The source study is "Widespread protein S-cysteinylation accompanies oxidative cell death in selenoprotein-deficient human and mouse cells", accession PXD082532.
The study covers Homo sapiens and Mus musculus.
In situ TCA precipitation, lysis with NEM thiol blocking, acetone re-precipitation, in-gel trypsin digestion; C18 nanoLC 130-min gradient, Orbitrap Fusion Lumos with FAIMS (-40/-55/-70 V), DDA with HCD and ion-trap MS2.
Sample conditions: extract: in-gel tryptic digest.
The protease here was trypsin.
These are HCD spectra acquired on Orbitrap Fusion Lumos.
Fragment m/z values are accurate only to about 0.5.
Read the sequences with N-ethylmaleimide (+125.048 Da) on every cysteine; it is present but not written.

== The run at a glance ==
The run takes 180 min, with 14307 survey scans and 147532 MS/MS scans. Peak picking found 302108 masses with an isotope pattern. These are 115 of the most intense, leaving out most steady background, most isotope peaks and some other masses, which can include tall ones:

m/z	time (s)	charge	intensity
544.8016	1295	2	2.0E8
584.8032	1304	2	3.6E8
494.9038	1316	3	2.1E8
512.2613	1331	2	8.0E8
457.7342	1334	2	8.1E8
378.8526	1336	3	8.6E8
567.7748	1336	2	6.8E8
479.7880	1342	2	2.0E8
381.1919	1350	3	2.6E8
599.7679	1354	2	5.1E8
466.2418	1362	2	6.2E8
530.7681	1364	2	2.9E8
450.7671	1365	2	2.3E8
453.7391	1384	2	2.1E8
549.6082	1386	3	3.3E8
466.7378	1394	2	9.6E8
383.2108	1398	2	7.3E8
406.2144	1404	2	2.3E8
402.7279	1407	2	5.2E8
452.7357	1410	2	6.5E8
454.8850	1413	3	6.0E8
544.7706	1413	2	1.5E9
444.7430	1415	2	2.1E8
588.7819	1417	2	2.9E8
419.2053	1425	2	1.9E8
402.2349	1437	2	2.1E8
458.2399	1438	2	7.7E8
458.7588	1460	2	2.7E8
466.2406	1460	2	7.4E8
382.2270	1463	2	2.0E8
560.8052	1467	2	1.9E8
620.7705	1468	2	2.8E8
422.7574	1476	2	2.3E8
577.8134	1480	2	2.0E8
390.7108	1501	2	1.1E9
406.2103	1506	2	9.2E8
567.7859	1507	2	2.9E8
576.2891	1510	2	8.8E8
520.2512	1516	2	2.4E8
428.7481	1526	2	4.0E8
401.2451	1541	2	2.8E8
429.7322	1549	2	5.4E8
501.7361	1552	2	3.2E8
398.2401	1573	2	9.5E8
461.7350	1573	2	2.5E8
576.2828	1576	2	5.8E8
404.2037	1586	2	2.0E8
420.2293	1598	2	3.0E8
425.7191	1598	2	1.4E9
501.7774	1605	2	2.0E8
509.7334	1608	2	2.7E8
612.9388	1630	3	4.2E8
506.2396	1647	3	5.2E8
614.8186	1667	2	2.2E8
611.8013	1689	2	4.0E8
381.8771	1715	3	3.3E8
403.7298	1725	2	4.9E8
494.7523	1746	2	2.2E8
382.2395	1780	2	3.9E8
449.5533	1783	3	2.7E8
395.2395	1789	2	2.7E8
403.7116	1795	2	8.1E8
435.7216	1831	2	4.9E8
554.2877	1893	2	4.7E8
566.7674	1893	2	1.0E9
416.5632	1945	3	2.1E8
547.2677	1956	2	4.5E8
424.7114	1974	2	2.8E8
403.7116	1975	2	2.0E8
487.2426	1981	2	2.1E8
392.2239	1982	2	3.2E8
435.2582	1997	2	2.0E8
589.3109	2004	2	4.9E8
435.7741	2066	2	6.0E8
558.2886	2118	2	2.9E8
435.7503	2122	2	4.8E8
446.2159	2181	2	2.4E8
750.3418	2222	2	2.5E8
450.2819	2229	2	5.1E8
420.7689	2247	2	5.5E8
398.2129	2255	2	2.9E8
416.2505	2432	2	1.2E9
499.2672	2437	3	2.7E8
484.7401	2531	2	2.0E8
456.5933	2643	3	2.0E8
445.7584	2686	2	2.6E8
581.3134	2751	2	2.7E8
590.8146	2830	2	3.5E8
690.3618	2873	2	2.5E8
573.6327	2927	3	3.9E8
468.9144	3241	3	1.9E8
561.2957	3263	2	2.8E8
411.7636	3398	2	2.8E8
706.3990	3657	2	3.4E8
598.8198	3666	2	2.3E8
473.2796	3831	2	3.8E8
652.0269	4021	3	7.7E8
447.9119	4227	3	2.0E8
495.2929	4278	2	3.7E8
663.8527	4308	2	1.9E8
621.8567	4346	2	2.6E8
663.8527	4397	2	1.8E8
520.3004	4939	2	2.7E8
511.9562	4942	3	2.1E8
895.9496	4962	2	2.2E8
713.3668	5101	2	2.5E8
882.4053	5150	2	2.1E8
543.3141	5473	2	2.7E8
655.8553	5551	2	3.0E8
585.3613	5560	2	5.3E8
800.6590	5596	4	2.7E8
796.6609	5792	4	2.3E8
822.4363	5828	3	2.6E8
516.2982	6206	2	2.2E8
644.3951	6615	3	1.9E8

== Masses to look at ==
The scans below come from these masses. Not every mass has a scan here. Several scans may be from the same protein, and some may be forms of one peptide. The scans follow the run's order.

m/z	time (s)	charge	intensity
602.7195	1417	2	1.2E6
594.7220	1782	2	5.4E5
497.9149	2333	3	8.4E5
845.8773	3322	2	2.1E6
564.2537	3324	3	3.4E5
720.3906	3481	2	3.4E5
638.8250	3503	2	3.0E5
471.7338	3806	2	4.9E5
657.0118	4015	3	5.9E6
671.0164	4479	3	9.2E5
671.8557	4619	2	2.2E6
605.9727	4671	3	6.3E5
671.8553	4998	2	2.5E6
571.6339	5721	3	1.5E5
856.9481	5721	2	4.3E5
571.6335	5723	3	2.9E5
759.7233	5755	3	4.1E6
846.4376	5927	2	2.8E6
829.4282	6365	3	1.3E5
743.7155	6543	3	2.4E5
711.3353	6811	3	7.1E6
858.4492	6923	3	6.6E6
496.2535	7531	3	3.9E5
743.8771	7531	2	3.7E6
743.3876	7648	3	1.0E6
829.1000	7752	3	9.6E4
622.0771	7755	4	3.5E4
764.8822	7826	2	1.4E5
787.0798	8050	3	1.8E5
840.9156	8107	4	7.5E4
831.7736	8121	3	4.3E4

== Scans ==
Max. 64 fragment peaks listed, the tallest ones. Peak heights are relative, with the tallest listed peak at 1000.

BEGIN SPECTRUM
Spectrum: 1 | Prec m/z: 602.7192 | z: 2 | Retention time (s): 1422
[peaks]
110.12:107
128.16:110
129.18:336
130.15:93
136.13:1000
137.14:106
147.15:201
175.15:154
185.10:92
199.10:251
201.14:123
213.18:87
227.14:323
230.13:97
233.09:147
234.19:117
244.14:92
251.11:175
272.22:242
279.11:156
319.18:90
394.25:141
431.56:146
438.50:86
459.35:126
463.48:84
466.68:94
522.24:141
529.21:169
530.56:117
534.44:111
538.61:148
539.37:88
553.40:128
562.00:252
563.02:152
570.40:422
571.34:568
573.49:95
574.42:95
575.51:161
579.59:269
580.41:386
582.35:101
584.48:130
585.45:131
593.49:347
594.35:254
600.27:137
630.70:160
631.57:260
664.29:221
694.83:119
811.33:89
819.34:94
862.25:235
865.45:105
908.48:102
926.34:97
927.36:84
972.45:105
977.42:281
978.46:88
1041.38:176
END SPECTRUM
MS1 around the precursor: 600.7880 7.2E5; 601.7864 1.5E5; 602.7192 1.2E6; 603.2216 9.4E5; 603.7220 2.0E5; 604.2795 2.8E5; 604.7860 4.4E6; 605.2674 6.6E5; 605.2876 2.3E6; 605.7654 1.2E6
Best hit: YDDM[Oxidation]AACM[Oxidation]K - 0.99
Protein: 14-3-3 protein zeta/delta (YWHAZ, P63104, Homo sapiens)
What each peak is:
y(1)-18	129.18
y(1)	147.15
a(2)	251.11
b(2)	279.11
b(3)	394.25
y(3)	522.24
precursor-18(2+)	593.49
y(5)	664.29
y(6)	811.33
y(7)	926.34
y(8)	1041.38

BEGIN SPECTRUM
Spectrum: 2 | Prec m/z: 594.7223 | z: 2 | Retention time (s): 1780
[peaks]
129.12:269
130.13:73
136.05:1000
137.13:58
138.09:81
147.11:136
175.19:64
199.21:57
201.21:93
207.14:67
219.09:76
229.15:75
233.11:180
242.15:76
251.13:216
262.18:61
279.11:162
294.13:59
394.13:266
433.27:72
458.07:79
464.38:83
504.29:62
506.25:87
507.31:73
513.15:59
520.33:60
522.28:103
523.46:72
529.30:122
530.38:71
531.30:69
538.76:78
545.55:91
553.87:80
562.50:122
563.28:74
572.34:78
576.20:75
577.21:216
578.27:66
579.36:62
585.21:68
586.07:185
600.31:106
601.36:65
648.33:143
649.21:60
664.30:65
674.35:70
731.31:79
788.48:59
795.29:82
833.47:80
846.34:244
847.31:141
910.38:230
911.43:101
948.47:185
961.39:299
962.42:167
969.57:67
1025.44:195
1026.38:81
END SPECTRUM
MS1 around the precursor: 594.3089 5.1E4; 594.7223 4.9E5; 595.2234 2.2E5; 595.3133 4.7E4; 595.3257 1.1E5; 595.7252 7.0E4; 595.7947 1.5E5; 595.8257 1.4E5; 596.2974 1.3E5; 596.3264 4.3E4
Compared with scan 1, this peptide measures about 15.99 Da lighter. Shared peaks include scan 1's b(2), b(3), y(1), y(3) and y(5). Moved by the same mass: that scan's y(6) to 795.29, y(7) to 910.38, y(8) to 1025.44.
Best hit: YDDMAACM[Oxidation]K - 0.85 / YDDM[Oxidation]AACMK - 0.15
Protein: 14-3-3 protein zeta/delta (YWHAZ, P63104, Homo sapiens)
What each peak is (top candidate):
y(1)-18	129.12
y(1)	147.11
a(2)	251.13
b(2)	279.11
y(2)	294.13
b(3)	394.13
y(3)	522.28
y(4)-17	576.20
precursor-18(2+)	586.07
y(5)	664.30
y(6)	795.29
y(7)	910.38
y(7) isotope	911.43
y(8)	1025.44
y(8) isotope	1026.38

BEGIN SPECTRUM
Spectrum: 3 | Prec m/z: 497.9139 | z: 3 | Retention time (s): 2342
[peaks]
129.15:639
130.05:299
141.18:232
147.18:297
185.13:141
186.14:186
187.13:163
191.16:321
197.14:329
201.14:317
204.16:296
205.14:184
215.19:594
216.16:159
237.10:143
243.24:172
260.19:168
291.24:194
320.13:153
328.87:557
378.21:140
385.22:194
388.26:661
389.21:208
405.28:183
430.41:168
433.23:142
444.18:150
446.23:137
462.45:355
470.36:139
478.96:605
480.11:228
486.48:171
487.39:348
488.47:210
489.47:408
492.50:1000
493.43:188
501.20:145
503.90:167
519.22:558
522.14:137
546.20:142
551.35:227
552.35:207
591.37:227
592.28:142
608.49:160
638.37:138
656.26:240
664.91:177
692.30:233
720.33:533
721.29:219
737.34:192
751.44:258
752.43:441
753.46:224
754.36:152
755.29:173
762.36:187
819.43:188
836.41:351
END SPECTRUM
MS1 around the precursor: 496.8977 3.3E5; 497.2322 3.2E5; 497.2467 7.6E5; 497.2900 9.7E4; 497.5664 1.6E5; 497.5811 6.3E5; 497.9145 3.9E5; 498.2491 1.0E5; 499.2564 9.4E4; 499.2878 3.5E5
Best hit: KGEITGEVHMPSGK + a sodium ion in place of a proton (+21.982 Da) (site open) - 0.90
Protein: Filamin-B (FLNB, O75369, Homo sapiens)
What each peak is:
y(1)-18	129.15
y(1)	147.18
b(2)	186.14
y(2)	204.16
y(5)(2+)	260.19
y(3)	291.24
b(3)-17	320.13
y(6)(2+)	328.87
y(7)(2+)	378.21
y(4)	388.26
y(4) isotope	389.21
b(4)-17	433.23
b(9)(2+)	487.39
y(5)	519.22
b(5)	551.35
y(6)	656.26
b(7)	737.34
b(8)	836.41

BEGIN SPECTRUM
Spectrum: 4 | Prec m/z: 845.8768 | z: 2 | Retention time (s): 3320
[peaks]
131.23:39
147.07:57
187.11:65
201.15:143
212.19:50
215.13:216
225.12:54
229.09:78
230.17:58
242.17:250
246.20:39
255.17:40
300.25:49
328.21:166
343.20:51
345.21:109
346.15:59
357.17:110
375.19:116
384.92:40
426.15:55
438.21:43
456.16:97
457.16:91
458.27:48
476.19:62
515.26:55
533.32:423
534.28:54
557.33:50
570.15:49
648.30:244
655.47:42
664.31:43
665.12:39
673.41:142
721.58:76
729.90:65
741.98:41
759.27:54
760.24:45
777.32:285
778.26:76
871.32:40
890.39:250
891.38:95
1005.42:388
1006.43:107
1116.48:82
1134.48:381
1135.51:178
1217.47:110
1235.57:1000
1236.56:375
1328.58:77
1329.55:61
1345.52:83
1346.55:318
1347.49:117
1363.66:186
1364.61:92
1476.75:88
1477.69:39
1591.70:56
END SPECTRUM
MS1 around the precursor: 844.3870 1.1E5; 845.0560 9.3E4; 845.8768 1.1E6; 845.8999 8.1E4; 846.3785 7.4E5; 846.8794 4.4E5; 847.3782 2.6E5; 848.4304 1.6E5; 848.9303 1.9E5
Best hit: VDIQTEDLEDGTCK - 0.99
Protein: Filamin-B (FLNB, O75369, Homo sapiens)
What each peak is:
y(1)	147.07
a(2)	187.11
b(2)	215.13
a(3)	300.25
b(3)	328.21
y(2)-18	357.17
y(2)	375.19
b(4)-18	438.21
b(4)	456.16
y(3)	476.19
y(4)-18	515.26
y(4)	533.32
y(4) isotope	534.28
b(5)	557.33
y(5)	648.30
y(11)-18(2+)	673.41
y(12)-18(2+)	729.90
y(6)-18	759.27
y(6)	777.32
y(6) isotope	778.26
y(7)	890.39
y(7) isotope	891.38
y(8)	1005.42
y(8) isotope	1006.43
y(9)-18	1116.48
y(9)	1134.48
y(9) isotope	1135.51
y(10)-18	1217.47
y(10)	1235.57
y(10) isotope	1236.56
y(11)-18	1345.52
y(11)-17	1346.55
y(11)-17 isotope	1347.49
y(11)	1363.66
y(11) isotope	1364.61
y(12)	1476.75
y(12) isotope	1477.69
y(13)	1591.70

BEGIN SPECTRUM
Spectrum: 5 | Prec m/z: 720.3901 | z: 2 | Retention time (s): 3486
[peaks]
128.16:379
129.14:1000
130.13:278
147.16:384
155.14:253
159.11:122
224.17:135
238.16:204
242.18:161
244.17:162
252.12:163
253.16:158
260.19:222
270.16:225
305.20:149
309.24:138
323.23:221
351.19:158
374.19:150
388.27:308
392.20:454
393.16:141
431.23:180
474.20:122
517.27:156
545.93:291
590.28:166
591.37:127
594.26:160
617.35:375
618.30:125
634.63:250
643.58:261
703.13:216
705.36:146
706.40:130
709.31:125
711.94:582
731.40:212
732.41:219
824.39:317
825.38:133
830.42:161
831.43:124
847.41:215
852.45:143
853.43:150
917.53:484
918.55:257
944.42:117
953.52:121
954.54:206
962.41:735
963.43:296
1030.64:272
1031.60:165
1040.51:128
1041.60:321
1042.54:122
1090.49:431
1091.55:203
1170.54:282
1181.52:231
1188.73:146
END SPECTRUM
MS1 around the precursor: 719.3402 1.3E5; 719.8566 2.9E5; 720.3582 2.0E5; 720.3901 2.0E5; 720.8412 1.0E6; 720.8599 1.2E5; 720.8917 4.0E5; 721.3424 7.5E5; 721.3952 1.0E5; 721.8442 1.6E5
Best hit: [Delta:H(2)C(2)]-AGPGTLSVTIEGPSK - 0.85
Protein: Filamin-B (FLNB, O75369, Homo sapiens)
What each peak is:
y(1)-18	129.14
y(1)	147.16
b(2)	155.14
a(3)	224.17
b(3)	252.12
b(4)	309.24
y(4)	388.27
b(5)-18	392.20
b(5)-18 isotope	393.16
y(5)	517.27
y(13)(2+)	643.58
b(8)	709.31
y(7)	731.40
y(8)	830.42
y(9)	917.53
y(9) isotope	918.55
y(10)	1030.64
y(10) isotope	1031.60
y(12)	1188.73

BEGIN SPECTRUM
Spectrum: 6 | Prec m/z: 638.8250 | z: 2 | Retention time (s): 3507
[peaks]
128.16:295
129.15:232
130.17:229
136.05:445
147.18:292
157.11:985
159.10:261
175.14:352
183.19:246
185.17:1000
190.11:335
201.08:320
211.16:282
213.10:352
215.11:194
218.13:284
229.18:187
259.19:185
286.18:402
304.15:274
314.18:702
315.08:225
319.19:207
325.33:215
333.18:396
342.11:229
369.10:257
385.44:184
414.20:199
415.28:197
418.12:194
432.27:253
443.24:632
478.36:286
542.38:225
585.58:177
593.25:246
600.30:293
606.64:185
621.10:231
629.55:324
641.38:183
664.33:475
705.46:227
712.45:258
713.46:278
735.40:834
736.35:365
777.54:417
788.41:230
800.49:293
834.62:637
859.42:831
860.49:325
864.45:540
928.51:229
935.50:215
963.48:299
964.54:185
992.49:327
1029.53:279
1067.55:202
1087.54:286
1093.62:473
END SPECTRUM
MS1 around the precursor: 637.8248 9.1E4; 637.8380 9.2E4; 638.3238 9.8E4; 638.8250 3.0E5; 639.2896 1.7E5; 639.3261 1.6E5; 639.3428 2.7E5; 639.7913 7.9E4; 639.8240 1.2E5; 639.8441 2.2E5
Best hit: [Delta:H(2)C(2)]-TGEEVGFVVDAK - 0.90
Protein: Filamin-B (FLNB, O75369, Homo sapiens)
What each peak is:
b(1)	128.16
y(1)	147.18
a(2)	157.11
b(2)	185.17
y(2)	218.13
a(3)	286.18
b(3)	314.18
y(3)	333.18
y(4)	432.27
b(4)	443.24
b(5)	542.38
precursor-18(2+)	629.55
y(7)	735.40
y(7) isotope	736.35
y(8)	834.62
y(9)	963.48
y(9) isotope	964.54

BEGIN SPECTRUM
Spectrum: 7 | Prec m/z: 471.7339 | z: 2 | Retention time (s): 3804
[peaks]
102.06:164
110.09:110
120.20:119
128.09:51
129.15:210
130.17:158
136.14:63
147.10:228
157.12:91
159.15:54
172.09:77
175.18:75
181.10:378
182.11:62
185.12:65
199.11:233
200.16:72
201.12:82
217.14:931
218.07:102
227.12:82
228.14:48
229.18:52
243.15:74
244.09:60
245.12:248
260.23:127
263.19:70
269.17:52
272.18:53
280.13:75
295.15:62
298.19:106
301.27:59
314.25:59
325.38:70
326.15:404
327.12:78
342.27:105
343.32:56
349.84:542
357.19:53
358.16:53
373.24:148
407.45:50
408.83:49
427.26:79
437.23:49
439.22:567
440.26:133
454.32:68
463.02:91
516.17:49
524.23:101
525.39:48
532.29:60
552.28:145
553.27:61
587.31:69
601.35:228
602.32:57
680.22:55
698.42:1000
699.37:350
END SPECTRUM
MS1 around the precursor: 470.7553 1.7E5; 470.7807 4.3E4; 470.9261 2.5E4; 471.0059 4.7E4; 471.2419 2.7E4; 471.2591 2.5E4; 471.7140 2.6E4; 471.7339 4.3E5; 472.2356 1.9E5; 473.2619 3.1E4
Best hit: DEPCLLK - 0.95
Protein: Filamin-B (FLNB, O75369, Homo sapiens)
What each peak is:
y(1)-18	129.15
y(1)	147.10
a(2)	217.14
b(2)-18	227.12
y(2)-17	243.15
b(2)	245.12
y(2)	260.23
a(3)	314.25
b(3)	342.27
y(5)(2+)	349.84
y(3)	373.24
precursor-18(2+)	463.02
b(4)-18	552.28
b(4)-18 isotope	553.27
y(4)	601.35
y(4) isotope	602.32
y(5)	698.42
y(5) isotope	699.37

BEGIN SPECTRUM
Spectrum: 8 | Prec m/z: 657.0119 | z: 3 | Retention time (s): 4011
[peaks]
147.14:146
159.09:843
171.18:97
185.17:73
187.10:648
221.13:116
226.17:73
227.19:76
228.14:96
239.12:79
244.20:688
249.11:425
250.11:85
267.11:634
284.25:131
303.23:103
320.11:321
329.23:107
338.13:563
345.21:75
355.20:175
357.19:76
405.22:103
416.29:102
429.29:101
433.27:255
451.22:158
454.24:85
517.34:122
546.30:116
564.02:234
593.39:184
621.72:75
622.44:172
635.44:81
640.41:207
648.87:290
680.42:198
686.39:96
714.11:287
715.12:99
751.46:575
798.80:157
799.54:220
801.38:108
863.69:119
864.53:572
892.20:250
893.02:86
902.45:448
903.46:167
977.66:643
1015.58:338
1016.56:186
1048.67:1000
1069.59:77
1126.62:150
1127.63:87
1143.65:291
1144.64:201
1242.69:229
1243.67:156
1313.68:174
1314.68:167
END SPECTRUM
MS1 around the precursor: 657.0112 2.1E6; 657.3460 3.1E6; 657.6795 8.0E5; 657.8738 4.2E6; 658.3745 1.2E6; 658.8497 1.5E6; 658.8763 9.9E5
Best hit: DAGEGLLAVQITDQEGKPK - 0.99
Protein: Filamin-B (FLNB, O75369, Homo sapiens)
What each peak is:
y(1)	147.14
a(2)	159.09
b(2)	187.10
y(2)-17	227.19
y(2)	244.20
a(4)	345.21
b(4)-18 or y(3)-17	355.20
y(4)	429.29
y(11)(2+)	621.72
y(6)	686.39
y(13)(2+)	714.11
y(7)	801.38
y(16)(2+) or b(17)(2+)	863.69
y(17)(2+)	892.20
y(8)	902.45
y(8) isotope	903.46
y(9)	1015.58
y(9) isotope	1016.56
y(10)-17	1126.62
y(10)-17 isotope	1127.63
y(10)	1143.65
y(10) isotope	1144.64
y(11)	1242.69
y(11) isotope	1243.67
y(12)	1313.68
y(12) isotope	1314.68

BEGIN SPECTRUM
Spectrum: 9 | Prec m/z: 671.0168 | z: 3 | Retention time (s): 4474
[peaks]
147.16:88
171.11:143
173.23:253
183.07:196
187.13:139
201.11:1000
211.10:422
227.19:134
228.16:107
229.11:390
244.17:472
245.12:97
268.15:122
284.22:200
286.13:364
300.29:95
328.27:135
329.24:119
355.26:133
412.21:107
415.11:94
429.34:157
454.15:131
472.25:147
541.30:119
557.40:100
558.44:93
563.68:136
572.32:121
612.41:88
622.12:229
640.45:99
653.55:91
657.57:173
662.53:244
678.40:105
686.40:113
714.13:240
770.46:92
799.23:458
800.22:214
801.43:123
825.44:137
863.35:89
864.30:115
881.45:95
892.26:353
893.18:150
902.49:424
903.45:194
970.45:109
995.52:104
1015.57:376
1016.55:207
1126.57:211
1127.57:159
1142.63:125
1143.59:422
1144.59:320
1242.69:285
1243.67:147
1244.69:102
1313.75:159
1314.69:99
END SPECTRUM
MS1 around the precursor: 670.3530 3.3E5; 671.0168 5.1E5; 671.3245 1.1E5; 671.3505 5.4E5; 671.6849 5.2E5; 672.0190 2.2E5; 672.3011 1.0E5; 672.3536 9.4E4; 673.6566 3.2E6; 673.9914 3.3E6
Against scan 8, this peptide measures about 42.01 Da heavier. Recurring here: scan 8's y(8), y(9), y(10), y(11), y(11)(2+), y(12), y(13)(2+) and y(17)(2+). Shifted by that mass: scan 8's b(2) to 229.11.
Best hit: [Acetyl]-DAGEGLLAVQITDQEGKPK - 0.70
Protein: Filamin-B (FLNB, O75369, Homo sapiens), if the peptide is right
What each peak is:
y(1)	147.16
a(2)	201.11
b(2)-18	211.10
y(2)-17	227.19
b(2)	229.11
y(2)	244.17
b(3)-18	268.15
b(3)	286.13
y(3)-17	355.26
b(4) or y(11)(3+)	415.11
y(4)	429.34
b(5)-18	454.15
b(5)	472.25
y(5)-17	541.30
y(10)(2+)	572.32
y(11)(2+)	622.12
y(12)(2+)	657.57
y(6)	686.40
y(13)(2+)	714.13
y(14)(2+)	770.46
y(15)(2+)	799.23
y(7)	801.43
y(16)(2+)	863.35
y(17)(2+)	892.26
y(8)	902.49
y(8) isotope	903.45
y(9)	1015.57
y(9) isotope	1016.55
y(10)-17	1126.57
y(10)-17 isotope	1127.57
y(10)	1143.59
y(10) isotope	1144.59
y(11)	1242.69
y(11) isotope	1243.67
y(12)	1313.75
y(12) isotope	1314.69

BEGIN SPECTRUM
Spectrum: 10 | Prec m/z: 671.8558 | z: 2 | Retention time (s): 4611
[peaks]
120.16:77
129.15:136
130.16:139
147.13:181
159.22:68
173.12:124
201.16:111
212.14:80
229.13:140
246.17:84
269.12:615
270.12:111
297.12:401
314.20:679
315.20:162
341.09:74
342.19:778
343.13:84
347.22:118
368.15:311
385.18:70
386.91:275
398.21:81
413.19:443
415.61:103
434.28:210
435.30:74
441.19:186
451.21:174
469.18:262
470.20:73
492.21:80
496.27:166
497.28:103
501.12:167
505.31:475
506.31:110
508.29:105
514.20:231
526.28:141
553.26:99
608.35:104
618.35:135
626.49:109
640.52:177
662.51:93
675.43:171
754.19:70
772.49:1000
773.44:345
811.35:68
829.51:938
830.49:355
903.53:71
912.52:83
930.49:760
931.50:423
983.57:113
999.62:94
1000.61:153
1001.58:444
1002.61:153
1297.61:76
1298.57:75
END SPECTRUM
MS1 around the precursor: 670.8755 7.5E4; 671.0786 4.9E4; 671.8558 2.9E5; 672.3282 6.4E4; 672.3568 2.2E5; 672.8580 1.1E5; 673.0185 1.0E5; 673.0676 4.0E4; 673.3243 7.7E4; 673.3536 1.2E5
Best hit: CLATGPGIASTVK - 0.99
Protein: Filamin-B (FLNB, O75369, Homo sapiens)
What each peak is:
y(1)-18	129.15
y(1)-17	130.16
y(1)	147.13
a(1)	201.16
y(2)-17	229.13
y(2)	246.17
a(2)	314.20
b(2)	342.19
y(3)	347.22
a(3)	385.18
y(8)(2+)	386.91
b(3)	413.19
y(4)	434.28
y(4) isotope	435.30
b(4)-18	496.27
y(5)	505.31
y(5) isotope	506.31
b(4)	514.20
b(5)-18	553.26
y(6)	618.35
y(7)	675.43
y(8)	772.49
y(8) isotope	773.44
y(9)-18	811.35
y(9)	829.51
y(9) isotope	830.49
y(10)-18	912.52
y(10)	930.49
y(10) isotope	931.50
y(11)-18	983.57
y(11)	1001.58
y(11) isotope	1002.61

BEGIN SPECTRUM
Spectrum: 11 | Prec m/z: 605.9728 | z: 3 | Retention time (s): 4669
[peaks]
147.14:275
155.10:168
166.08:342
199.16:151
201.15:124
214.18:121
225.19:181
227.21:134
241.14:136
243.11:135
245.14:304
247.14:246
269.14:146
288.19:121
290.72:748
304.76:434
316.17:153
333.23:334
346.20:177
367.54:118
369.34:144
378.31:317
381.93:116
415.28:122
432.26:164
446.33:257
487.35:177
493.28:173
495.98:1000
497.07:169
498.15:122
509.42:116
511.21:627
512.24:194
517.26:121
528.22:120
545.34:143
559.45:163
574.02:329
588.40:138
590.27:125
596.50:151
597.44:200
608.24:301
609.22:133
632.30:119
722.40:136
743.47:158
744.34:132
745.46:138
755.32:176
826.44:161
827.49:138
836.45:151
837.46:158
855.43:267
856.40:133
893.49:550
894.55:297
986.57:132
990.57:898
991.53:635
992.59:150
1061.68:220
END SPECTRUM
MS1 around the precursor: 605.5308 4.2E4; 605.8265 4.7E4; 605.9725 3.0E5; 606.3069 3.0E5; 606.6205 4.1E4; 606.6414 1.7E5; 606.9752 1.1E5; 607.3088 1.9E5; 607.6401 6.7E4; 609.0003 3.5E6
Best hit: VM[Oxidation]YTPM[Oxidation]APGNYLISVK - 0.99
Protein: Filamin-B (FLNB, O75369, Homo sapiens)
What each peak is:
y(1)	147.14
b(2)	247.14
b(5)(2+)	304.76
y(3)-17	316.17
y(3)	333.23
b(6)(2+)	378.31
y(4)	446.33
y(9)(2+)	495.98
b(4)	511.21
b(4) isotope	512.24
y(5)	559.45
b(5)-18	590.27
b(5)	608.24
b(5) isotope	609.22
y(6)	722.40
b(6)	755.32
b(7) or b(15)-18(2+)	826.44
y(7)	836.45
y(8)	893.49
y(8) isotope	894.55
y(9)	990.57
y(9) isotope	991.53
y(10)	1061.68

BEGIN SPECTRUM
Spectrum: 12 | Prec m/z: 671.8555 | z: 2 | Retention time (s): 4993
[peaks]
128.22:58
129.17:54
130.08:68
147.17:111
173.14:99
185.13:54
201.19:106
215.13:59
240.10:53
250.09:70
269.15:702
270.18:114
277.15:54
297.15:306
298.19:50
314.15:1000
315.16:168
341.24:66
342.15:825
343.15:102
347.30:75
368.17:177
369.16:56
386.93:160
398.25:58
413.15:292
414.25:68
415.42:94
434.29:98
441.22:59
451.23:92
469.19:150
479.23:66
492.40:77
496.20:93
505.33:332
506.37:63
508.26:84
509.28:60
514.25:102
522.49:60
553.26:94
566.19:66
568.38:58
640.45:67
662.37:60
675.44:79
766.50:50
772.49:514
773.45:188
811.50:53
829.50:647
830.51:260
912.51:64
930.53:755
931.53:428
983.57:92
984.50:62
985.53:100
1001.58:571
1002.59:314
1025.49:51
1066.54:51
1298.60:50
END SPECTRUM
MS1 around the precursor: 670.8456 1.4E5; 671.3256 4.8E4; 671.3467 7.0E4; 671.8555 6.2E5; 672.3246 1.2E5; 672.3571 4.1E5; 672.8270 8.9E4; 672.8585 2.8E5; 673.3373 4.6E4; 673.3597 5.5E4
The same precursor as scan 10, but 6 min later. Recurring here: scan 10's y(4), y(5), y(7), y(8), y(8)(2+), y(9), y(10) and y(11).
Best hit: CLATGPGIASTVK - 0.99
Protein: Filamin-B (FLNB, O75369, Homo sapiens)
What each peak is:
y(1)-17	130.08
y(1)	147.17
a(1)	201.19
a(2)	314.15
b(2)	342.15
y(3)	347.30
y(8)(2+)	386.93
b(3)	413.15
b(3) isotope	414.25
y(9)(2+)	415.42
y(4)	434.29
y(11)-18(2+)	492.40
b(4)-18	496.20
y(5)	505.33
y(5) isotope	506.37
b(4)	514.25
b(5)-18	553.26
y(7)	675.44
y(8)	772.49
y(8) isotope	773.45
y(9)-18	811.50
y(9)	829.50
y(9) isotope	830.51
y(10)-18	912.51
y(10)	930.53
y(10) isotope	931.53
y(11)-18	983.57
y(11)	1001.58
y(11) isotope	1002.59

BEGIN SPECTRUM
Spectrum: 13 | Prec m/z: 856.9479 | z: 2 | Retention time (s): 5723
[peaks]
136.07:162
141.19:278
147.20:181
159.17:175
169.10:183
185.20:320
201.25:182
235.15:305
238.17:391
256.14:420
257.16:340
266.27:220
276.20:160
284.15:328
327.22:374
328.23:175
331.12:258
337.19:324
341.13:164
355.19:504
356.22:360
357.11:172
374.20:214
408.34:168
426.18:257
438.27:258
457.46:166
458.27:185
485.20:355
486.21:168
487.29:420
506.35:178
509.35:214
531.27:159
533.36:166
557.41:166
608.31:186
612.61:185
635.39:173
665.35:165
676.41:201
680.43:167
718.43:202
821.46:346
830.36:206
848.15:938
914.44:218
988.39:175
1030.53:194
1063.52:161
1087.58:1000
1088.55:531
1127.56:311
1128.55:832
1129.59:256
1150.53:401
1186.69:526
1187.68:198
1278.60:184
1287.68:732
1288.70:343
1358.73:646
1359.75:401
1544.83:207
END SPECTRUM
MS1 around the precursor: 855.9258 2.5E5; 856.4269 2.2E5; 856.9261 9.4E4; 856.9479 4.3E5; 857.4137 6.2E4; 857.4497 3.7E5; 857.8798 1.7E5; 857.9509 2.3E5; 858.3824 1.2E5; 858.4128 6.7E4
Best hit: APSVATVGSICDLNLK - 0.99
Protein: Filamin-B (FLNB, O75369, Homo sapiens)
What each peak is:
a(2)	141.19
y(1)	147.20
b(2)	169.10
b(3)-18	238.17
b(3)	256.14
a(4)	327.22
b(4)-18	337.19
b(4)	355.19
y(3)	374.20
b(5)-18	408.34
b(5)	426.18
y(4)	487.29
b(6)-18	509.35
b(7)-18	608.31
y(11)-18(2+)	635.39
b(8)-18	665.35
y(15)(2+)	821.46
y(6)	830.36
precursor-18(2+)	848.15
y(8)	1030.53
y(9)	1087.58
y(9) isotope	1088.55
y(10)	1186.69
y(10) isotope	1187.68
y(11)	1287.68
y(11) isotope	1288.70
y(12)	1358.73
y(12) isotope	1359.75
y(14)	1544.83

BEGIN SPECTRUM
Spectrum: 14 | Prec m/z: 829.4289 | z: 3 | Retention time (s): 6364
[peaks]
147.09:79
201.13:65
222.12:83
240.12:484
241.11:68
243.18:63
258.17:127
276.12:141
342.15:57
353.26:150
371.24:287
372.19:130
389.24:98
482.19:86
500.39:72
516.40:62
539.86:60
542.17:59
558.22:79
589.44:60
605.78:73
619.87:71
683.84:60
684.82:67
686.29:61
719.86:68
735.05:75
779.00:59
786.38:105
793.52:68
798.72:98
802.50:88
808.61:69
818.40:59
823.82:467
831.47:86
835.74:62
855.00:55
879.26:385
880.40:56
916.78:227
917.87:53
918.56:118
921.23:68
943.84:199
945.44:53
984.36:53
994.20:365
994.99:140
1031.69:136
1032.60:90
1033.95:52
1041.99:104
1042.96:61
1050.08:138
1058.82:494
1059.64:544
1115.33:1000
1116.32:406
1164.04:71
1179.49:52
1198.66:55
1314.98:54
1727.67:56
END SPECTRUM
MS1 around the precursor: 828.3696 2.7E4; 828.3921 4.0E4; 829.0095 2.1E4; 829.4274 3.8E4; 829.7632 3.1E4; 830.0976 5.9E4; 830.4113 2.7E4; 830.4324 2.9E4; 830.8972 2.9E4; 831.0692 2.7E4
Best hit: EKIETELRDICN[Deamidated]DVLSLLEK - 0.95
Protein: 14-3-3 protein zeta/delta (YWHAZ, P63104, Homo sapiens)
What each peak is:
y(1)	147.09
b(2)-18	240.12
b(2)	258.17
y(2)	276.12
b(3)-18	353.26
b(3)	371.24
y(3)	389.24
b(4)-18	482.19
y(9)(2+)	516.40
y(5)	589.44
precursor-18(3+)	823.82
y(14)(2+)	879.26
y(15)(2+)	943.84
y(16)(2+)	994.20
y(9)	1031.69
y(9) isotope	1032.60
y(17)(2+)	1058.82
y(18)(2+)	1115.33

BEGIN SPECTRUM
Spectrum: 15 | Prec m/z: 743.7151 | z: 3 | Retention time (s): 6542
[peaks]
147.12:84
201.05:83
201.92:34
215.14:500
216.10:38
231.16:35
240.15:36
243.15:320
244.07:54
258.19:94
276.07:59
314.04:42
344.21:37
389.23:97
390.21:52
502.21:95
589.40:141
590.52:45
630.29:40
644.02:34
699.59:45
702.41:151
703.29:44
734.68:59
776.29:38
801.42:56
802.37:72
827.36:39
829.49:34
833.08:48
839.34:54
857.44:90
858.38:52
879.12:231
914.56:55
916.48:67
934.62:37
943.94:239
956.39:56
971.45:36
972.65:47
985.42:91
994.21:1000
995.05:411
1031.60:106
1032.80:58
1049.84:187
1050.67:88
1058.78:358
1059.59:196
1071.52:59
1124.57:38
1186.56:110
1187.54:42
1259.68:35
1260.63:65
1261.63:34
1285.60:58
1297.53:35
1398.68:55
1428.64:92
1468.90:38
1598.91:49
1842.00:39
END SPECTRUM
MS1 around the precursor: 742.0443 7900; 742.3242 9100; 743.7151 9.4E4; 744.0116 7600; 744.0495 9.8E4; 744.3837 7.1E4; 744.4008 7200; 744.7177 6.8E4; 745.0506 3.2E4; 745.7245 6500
Relative to scan 14, the neutral mass is about 257.14 Da lighter. The peaks in common include that scan's y(2), y(3), y(5), y(9), y(14)(2+), y(15)(2+), y(16)(2+) and y(17)(2+).
Best hit: IETELRDICN[Deamidated]DVLSLLEK - 0.99
Protein: 14-3-3 protein zeta/delta (YWHAZ, P63104, Homo sapiens)
What each peak is:
y(1)	147.12
a(2)	215.14
b(2)	243.15
y(2)-18	258.19
y(2)	276.07
b(3)	344.21
y(3)	389.23
y(4)	502.21
y(5)	589.40
y(5) isotope	590.52
y(10)(2+)	630.29
y(6)	702.41
y(6) isotope	703.29
y(7)	801.42
a(7)	829.49
b(7)-18	839.34
b(7)	857.44
b(7) isotope	858.38
y(14)(2+)	879.12
y(8)	916.48
y(15)-18(2+)	934.62
y(15)(2+)	943.94
y(16)-17(2+) or y(16)-18(2+)	985.42
y(16)(2+)	994.21
y(9)	1031.60
y(9) isotope	1032.80
y(17)-18(2+) or y(17)-17(2+)	1049.84
y(17)(2+)	1058.78
y(10)	1259.68
b(11)	1428.64

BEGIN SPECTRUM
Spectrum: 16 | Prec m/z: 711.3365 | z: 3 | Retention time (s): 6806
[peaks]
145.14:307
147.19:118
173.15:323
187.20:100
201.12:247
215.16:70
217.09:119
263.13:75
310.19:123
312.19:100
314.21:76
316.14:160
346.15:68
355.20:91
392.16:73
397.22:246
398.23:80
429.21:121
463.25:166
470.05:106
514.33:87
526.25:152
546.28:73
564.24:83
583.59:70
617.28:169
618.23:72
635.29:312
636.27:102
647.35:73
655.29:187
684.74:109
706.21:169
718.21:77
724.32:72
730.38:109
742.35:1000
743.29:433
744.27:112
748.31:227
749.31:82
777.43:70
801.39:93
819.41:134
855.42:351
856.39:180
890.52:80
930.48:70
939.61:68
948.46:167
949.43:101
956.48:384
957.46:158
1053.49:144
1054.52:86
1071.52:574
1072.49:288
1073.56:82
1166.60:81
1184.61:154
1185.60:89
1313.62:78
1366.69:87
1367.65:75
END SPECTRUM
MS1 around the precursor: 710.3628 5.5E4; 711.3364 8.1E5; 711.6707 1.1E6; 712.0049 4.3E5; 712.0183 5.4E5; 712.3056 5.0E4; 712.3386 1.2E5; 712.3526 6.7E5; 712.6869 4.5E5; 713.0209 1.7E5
Best hit: TAFDEAIAELDTLSEESYK - 0.99
Protein: 14-3-3 protein zeta/delta (YWHAZ, P63104, Homo sapiens)
What each peak is:
a(2)	145.14
y(1)	147.19
b(2)	173.15
y(2)	310.19
y(3)	397.22
y(3) isotope	398.23
y(4)	526.25
b(5)-18	546.28
b(5)	564.24
b(6)-18	617.28
b(6)-18 isotope	618.23
b(6)	635.29
b(6) isotope	636.27
y(5)	655.29
y(6)-18	724.32
b(7)-18 or b(14)-18(2+)	730.38
y(6)	742.35
y(6) isotope	743.29
b(7)	748.31
b(8)-18	801.39
b(8)	819.41
y(7)	855.42
y(7) isotope	856.39
b(9)-18	930.48
b(9)	948.46
b(9) isotope	949.43
y(8)	956.48
y(8) isotope	957.46
y(9)-18	1053.49
y(9)-18 isotope	1054.52
y(9)	1071.52
y(9) isotope	1072.49
y(10)-18	1166.60
y(10)	1184.61
y(10) isotope	1185.60
y(11)	1313.62
y(12)-18	1366.69

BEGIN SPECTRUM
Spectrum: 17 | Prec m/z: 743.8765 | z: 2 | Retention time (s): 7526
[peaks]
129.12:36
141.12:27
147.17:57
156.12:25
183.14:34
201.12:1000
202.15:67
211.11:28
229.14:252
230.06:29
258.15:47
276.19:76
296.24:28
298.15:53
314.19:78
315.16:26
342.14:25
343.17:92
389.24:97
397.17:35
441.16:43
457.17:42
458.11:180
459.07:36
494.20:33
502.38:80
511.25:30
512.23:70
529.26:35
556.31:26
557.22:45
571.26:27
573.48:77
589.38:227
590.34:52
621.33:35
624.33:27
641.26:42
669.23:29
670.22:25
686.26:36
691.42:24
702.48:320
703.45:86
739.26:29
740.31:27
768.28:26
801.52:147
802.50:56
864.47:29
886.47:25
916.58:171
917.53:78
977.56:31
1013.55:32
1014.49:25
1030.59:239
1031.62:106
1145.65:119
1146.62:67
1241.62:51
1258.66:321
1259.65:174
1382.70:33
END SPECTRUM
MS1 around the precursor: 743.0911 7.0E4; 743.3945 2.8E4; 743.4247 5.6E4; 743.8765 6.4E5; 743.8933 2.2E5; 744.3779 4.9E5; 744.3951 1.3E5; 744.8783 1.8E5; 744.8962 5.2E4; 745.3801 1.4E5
Against scan 15, this peptide measures about 742.39 Da lighter. The peaks in common include that scan's y(1), y(2), y(3), y(4), y(5), y(6), y(7) and y(8). Shifted by that mass: scan 15's b(11) to 686.26 (b(5) here).
Best hit: DICNDVLSLLEK - 0.99
Protein: 14-3-3 protein zeta/delta (YWHAZ, P63104, Homo sapiens)
What each peak is:
y(1)-18	129.12
y(1)	147.17
a(2)	201.12
b(2)-18	211.11
b(2)	229.14
y(2)-18	258.15
y(2)	276.19
y(3)	389.24
b(3)	457.17
y(4)	502.38
b(4)	571.26
y(5)	589.38
y(5) isotope	590.34
b(5)-17	669.23
b(5)	686.26
y(6)	702.48
y(6) isotope	703.45
b(6)-17	768.28
y(7)	801.52
y(7) isotope	802.50
y(8)	916.58
y(8) isotope	917.53
y(9)-17	1013.55
y(9)-17 isotope	1014.49
y(9)	1030.59
y(9) isotope	1031.62
y(10)-17	1241.62
y(10)	1258.66
y(10) isotope	1259.65

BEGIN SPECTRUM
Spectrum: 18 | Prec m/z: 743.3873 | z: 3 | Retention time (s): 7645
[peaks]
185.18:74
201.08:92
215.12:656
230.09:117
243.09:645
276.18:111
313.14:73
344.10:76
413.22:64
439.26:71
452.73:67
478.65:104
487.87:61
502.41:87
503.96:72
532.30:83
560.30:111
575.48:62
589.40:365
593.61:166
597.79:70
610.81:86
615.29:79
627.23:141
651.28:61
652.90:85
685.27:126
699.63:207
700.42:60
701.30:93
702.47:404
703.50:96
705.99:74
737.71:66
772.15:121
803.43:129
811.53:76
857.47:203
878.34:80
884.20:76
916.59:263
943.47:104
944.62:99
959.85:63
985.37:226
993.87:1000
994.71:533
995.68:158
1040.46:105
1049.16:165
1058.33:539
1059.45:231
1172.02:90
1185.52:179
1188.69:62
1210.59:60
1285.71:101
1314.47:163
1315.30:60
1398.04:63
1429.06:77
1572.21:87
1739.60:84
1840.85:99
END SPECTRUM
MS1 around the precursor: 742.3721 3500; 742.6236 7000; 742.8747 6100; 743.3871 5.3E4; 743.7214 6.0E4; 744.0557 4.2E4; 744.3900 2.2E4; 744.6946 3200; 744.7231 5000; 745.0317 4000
Against scan 15, this peptide measures about 0.98 Da lighter. Shared peaks include scan 15's y(2), y(4), y(5), y(6), y(8), y(15)(2+), y(16)(2+) and y(17)(2+).
Best hit: IETELRDICNDVLSLLEK - 0.99
Protein: 14-3-3 protein zeta/delta (YWHAZ, P63104, Homo sapiens)
What each peak is:
a(2)	215.12
b(2)	243.09
y(2)	276.18
b(3)	344.10
y(4)	502.41
y(5)	589.40
y(6)	702.47
y(6) isotope	703.50
precursor-18(3+)	737.71
b(13)-18(2+)	811.53
b(7)	857.47
y(14)(2+)	878.34
y(8)	916.59
y(15)(2+)	943.47
y(16)(2+)	993.87
y(17)-18(2+)	1049.16
y(17)(2+)	1058.33

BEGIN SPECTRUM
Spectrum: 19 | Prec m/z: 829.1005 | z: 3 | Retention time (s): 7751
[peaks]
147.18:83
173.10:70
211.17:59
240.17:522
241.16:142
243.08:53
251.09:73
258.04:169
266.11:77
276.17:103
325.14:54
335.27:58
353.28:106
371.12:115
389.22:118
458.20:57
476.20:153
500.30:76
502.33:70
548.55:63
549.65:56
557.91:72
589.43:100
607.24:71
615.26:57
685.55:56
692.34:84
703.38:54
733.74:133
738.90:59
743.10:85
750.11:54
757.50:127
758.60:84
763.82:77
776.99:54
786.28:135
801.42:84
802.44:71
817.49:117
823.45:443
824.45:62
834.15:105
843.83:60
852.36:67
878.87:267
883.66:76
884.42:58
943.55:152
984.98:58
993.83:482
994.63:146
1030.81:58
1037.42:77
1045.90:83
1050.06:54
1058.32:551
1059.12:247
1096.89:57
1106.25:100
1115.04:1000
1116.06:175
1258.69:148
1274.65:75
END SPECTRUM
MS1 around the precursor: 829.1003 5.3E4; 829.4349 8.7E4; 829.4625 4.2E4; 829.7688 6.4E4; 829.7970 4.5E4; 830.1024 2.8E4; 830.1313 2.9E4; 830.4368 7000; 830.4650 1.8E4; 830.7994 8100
Against scan 14, this peptide measures about 0.99 Da lighter. The peaks in common include scan 14's b(3), y(1), y(2), y(3), y(5), y(14)(2+), y(16)(2+) and y(18)(2+).
Best hit: EKIETELRDICNDVLSLLEK - 0.99
Protein: 14-3-3 protein zeta/delta (YWHAZ, P63104, Homo sapiens)
What each peak is:
y(1)	147.18
b(2)-18	240.17
b(2)	258.04
y(2)	276.17
b(3)-18	353.28
b(3)	371.12
y(3)	389.22
b(4)	500.30
y(4)	502.33
b(9)(2+)	557.91
y(5)	589.43
y(19)(3+)	786.28
y(7)	801.42
precursor-18(3+)	823.45
b(13)-18(2+)	834.15
y(14)(2+)	878.87
y(16)(2+)	993.83
y(17)(2+)	1058.32
y(18)(2+)	1115.04
y(10)	1258.69

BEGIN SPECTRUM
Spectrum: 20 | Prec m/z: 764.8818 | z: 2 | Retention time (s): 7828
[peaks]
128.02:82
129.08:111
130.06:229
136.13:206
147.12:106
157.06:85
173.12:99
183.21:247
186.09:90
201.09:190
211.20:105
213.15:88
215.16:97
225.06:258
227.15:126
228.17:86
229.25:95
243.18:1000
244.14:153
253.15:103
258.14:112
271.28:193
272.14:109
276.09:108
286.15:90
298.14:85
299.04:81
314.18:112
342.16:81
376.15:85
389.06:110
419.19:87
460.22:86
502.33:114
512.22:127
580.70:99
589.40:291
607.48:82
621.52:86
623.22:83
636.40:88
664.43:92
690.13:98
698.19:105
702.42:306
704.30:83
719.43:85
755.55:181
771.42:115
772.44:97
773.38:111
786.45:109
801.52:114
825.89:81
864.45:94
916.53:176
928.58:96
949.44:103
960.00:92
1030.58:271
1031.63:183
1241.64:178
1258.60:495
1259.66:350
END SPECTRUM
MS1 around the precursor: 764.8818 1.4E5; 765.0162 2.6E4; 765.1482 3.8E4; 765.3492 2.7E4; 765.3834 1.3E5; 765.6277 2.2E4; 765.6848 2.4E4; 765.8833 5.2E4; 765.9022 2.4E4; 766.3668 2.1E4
Compared with scan 17, the neutral mass is about 42.01 Da heavier. Recurring here: that scan's y(2), y(4), y(5), y(6), y(7), y(8), y(9) and y(10). Shifted by that mass: scan 17's b(2) to 271.28.
Best hit: [Acetyl]-DICNDVLSLLEK - 0.75
Protein: 14-3-3 protein zeta/delta (YWHAZ, P63104, Homo sapiens), if the peptide is right
What each peak is:
y(1)-18	129.08
a(1) or y(1)-17	130.06
y(1)	147.12
a(2)	243.18
b(2)-18	253.15
y(2)-18	258.14
b(2)	271.28
y(2)	276.09
y(4)	502.33
y(5)	589.40
y(6)	702.42
y(7)	801.52
y(8)	916.53
y(9)	1030.58
y(9) isotope	1031.63
y(10)-17	1241.64
y(10)	1258.60
y(10) isotope	1259.66

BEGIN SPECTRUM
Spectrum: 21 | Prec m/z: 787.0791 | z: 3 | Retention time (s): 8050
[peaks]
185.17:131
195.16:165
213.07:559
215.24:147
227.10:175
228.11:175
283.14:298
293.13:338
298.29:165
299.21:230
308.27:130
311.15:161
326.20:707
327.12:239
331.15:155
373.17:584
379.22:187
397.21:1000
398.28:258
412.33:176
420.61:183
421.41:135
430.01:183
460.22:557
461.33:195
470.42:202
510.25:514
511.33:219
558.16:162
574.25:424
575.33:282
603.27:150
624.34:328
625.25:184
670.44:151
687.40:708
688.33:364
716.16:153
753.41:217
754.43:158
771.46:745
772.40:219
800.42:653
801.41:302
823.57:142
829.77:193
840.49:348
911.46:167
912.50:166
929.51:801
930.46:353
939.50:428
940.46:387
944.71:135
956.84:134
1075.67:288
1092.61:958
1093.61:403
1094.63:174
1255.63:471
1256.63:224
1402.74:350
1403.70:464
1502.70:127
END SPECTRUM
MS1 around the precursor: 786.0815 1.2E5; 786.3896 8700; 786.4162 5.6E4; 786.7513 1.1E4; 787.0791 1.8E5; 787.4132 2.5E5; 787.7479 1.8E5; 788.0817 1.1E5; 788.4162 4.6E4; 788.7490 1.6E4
Best hit: [Acetyl]-LGLALNFSVFYYEILNSPEK - 0.55
Protein: 14-3-3 protein zeta/delta (YWHAZ, P63104, Homo sapiens) (or a close relative), if the peptide is right
What each peak is:
a(2)	185.17
b(2)-18	195.16
b(2)	213.07
b(3)-18	308.27
b(3)	326.20
y(3)	373.17
b(4)-18	379.22
b(4)	397.21
b(4) isotope	398.28
y(4)	460.22
y(4) isotope	461.33
b(5)	510.25
b(5) isotope	511.33
y(5)	574.25
b(6)	624.34
y(6)	687.40
y(6) isotope	688.33
b(12)(2+)	716.16
b(7)-18	753.41
b(7)	771.46
b(7) isotope	772.40
y(7)	800.42
y(7) isotope	801.41
y(8)-18	911.46
y(8)	929.51
y(8) isotope	930.46
b(9)-18	939.50
y(9)	1092.61
y(9) isotope	1093.61
y(10)	1255.63
y(10) isotope	1256.63
y(11)	1402.74

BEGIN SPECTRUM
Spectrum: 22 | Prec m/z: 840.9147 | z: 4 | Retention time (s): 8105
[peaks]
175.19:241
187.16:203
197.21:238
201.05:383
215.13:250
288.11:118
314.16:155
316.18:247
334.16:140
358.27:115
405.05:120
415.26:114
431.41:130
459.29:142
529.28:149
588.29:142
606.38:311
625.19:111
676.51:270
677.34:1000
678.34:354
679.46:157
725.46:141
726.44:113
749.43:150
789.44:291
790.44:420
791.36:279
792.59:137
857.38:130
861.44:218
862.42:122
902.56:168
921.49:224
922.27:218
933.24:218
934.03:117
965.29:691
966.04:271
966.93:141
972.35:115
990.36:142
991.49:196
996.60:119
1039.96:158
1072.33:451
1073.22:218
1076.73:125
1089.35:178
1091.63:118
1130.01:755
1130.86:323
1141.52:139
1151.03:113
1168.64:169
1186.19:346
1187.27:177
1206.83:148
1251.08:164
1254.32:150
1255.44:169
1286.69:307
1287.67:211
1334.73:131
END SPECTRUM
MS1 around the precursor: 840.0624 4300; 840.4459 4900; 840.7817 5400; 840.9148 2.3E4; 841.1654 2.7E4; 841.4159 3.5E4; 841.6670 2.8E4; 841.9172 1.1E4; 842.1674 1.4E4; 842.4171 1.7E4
Best hit: [Acetyl]-TAFDEAIAELDTLSEESYKDSTLIM[Oxidation]QLLR - 0.80
Protein: 14-3-3 protein zeta/delta (YWHAZ, P63104, Homo sapiens), if the peptide is right
What each peak is:
y(1)	175.19
a(2)	187.16
b(2)-18	197.21
b(2)	215.13
a(3)	334.16
b(4)-18	459.29
y(4)	529.28
b(5)-18	588.29
b(5)	606.38
y(5)	676.51
b(6)	677.34
b(6) isotope	678.34
y(6)	789.44
b(7)	790.44
b(7) isotope	791.36
b(8)	861.44
b(8) isotope	862.42
y(7)	902.56
y(15)(2+)	921.49
b(17)(2+)	933.24
y(16)(2+)	965.29
b(9)	990.36
y(18)(2+)	1072.33
y(19)(2+)	1130.01
y(20)(2+)	1186.19

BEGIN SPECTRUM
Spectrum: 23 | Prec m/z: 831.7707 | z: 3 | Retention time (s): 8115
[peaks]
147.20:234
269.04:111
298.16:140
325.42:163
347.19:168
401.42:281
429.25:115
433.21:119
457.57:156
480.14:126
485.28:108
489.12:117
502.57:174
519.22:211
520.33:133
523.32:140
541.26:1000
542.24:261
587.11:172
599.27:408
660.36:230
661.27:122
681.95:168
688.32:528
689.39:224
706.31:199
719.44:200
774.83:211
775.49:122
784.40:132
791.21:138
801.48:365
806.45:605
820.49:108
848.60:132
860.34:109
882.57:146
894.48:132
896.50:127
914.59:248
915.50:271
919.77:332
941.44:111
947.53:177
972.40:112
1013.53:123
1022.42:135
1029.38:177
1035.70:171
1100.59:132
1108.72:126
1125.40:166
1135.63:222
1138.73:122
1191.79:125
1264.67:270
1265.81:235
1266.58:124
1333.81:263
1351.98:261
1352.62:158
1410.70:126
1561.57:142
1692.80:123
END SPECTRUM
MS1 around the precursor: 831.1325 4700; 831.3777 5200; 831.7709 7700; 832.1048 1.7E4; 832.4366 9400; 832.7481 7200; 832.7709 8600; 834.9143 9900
Best hit: [Delta:H(2)C(2)]-LGSAADFLLDISETDLSSLTASIK - 0.65
Protein: Filamin-B (FLNB, O75369, Homo sapiens), if the peptide is right
What each peak is:
y(1)	147.20
y(3)	347.19
y(5)	519.22
b(6)-18	523.32
b(6)	541.26
b(6) isotope	542.24
a(7)	660.36
b(7)	688.32
b(7) isotope	689.39
y(7)	719.44
b(8)	801.48
y(8)	806.45
b(9)-18	896.50
b(9)	914.59
y(9)	919.77
b(10) or b(20)-18(2+)	1029.38
b(22)-18(2+)	1108.72
y(11)	1135.63
y(12)	1264.67
y(12) isotope	1265.81
y(16)	1692.80

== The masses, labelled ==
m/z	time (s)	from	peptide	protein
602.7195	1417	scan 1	YDDM[Oxidation]AACM[Oxidation]K	YWHAZ
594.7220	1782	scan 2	YDDMAACM[Oxidation]K (site uncertain)	YWHAZ
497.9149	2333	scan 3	KGEITGEVHMPSGK, carrying a sodium ion in place of a proton (+21.982 Da) at an undetermined site	FLNB
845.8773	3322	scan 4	VDIQTEDLEDGTCK	FLNB
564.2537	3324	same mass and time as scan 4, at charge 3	VDIQTEDLEDGTCK	FLNB
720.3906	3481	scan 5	[Delta:H(2)C(2)]-AGPGTLSVTIEGPSK	FLNB
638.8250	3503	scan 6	[Delta:H(2)C(2)]-TGEEVGFVVDAK	FLNB
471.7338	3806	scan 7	DEPCLLK	FLNB
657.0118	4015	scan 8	DAGEGLLAVQITDQEGKPK	FLNB
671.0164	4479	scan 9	[Acetyl]-DAGEGLLAVQITDQEGKPK (uncertain)	FLNB, if the peptide is right
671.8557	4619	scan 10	CLATGPGIASTVK	FLNB
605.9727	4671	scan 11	VM[Oxidation]YTPM[Oxidation]APGNYLISVK	FLNB
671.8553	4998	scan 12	CLATGPGIASTVK	FLNB
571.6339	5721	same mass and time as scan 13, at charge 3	APSVATVGSICDLNLK	FLNB
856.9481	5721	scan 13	APSVATVGSICDLNLK	FLNB
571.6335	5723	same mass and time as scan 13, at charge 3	APSVATVGSICDLNLK	FLNB
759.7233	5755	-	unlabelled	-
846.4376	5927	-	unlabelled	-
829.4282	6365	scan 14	EKIETELRDICN[Deamidated]DVLSLLEK	YWHAZ
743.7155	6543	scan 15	IETELRDICN[Deamidated]DVLSLLEK	YWHAZ
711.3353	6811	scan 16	TAFDEAIAELDTLSEESYK	YWHAZ
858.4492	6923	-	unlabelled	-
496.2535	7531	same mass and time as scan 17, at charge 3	DICNDVLSLLEK	YWHAZ
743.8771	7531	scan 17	DICNDVLSLLEK	YWHAZ
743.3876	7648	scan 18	IETELRDICNDVLSLLEK	YWHAZ
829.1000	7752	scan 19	EKIETELRDICNDVLSLLEK	YWHAZ
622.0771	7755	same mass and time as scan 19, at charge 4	EKIETELRDICNDVLSLLEK	YWHAZ
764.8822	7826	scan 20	[Acetyl]-DICNDVLSLLEK (uncertain)	YWHAZ, if the peptide is right
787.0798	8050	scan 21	[Acetyl]-LGLALNFSVFYYEILNSPEK (uncertain)	YWHAZ (or a close relative), if the peptide is right
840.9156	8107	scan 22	[Acetyl]-TAFDEAIAELDTLSEESYKDSTLIM[Oxidation]QLLR (uncertain)	YWHAZ, if the peptide is right
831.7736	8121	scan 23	[Delta:H(2)C(2)]-LGSAADFLLDISETDLSSLTASIK (uncertain)	FLNB, if the peptide is right

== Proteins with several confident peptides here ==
- Scans 1, 2, 14, 15, 16, 17, 18 and 19: 5 peptides of 14-3-3 protein zeta/delta (YWHAZ, P63104, Homo sapiens). These scans cover residues 19-27, 84-103 and 194-212 of its 245 residues. Scans 20, 21 and 22 may belong here too.
- Scans 3, 4, 5, 6, 7, 8, 10, 11, 12 and 13: 9 peptides of Filamin-B (FLNB, O75369, Homo sapiens). These scans cover residues 1546-1564, 1617-1641, 1757-1770, 1949-1955, 2045-2058, 2105-2120, 2412-2426 and 2440-2455 of its 2602 residues. Scans 9 and 23 may belong here too.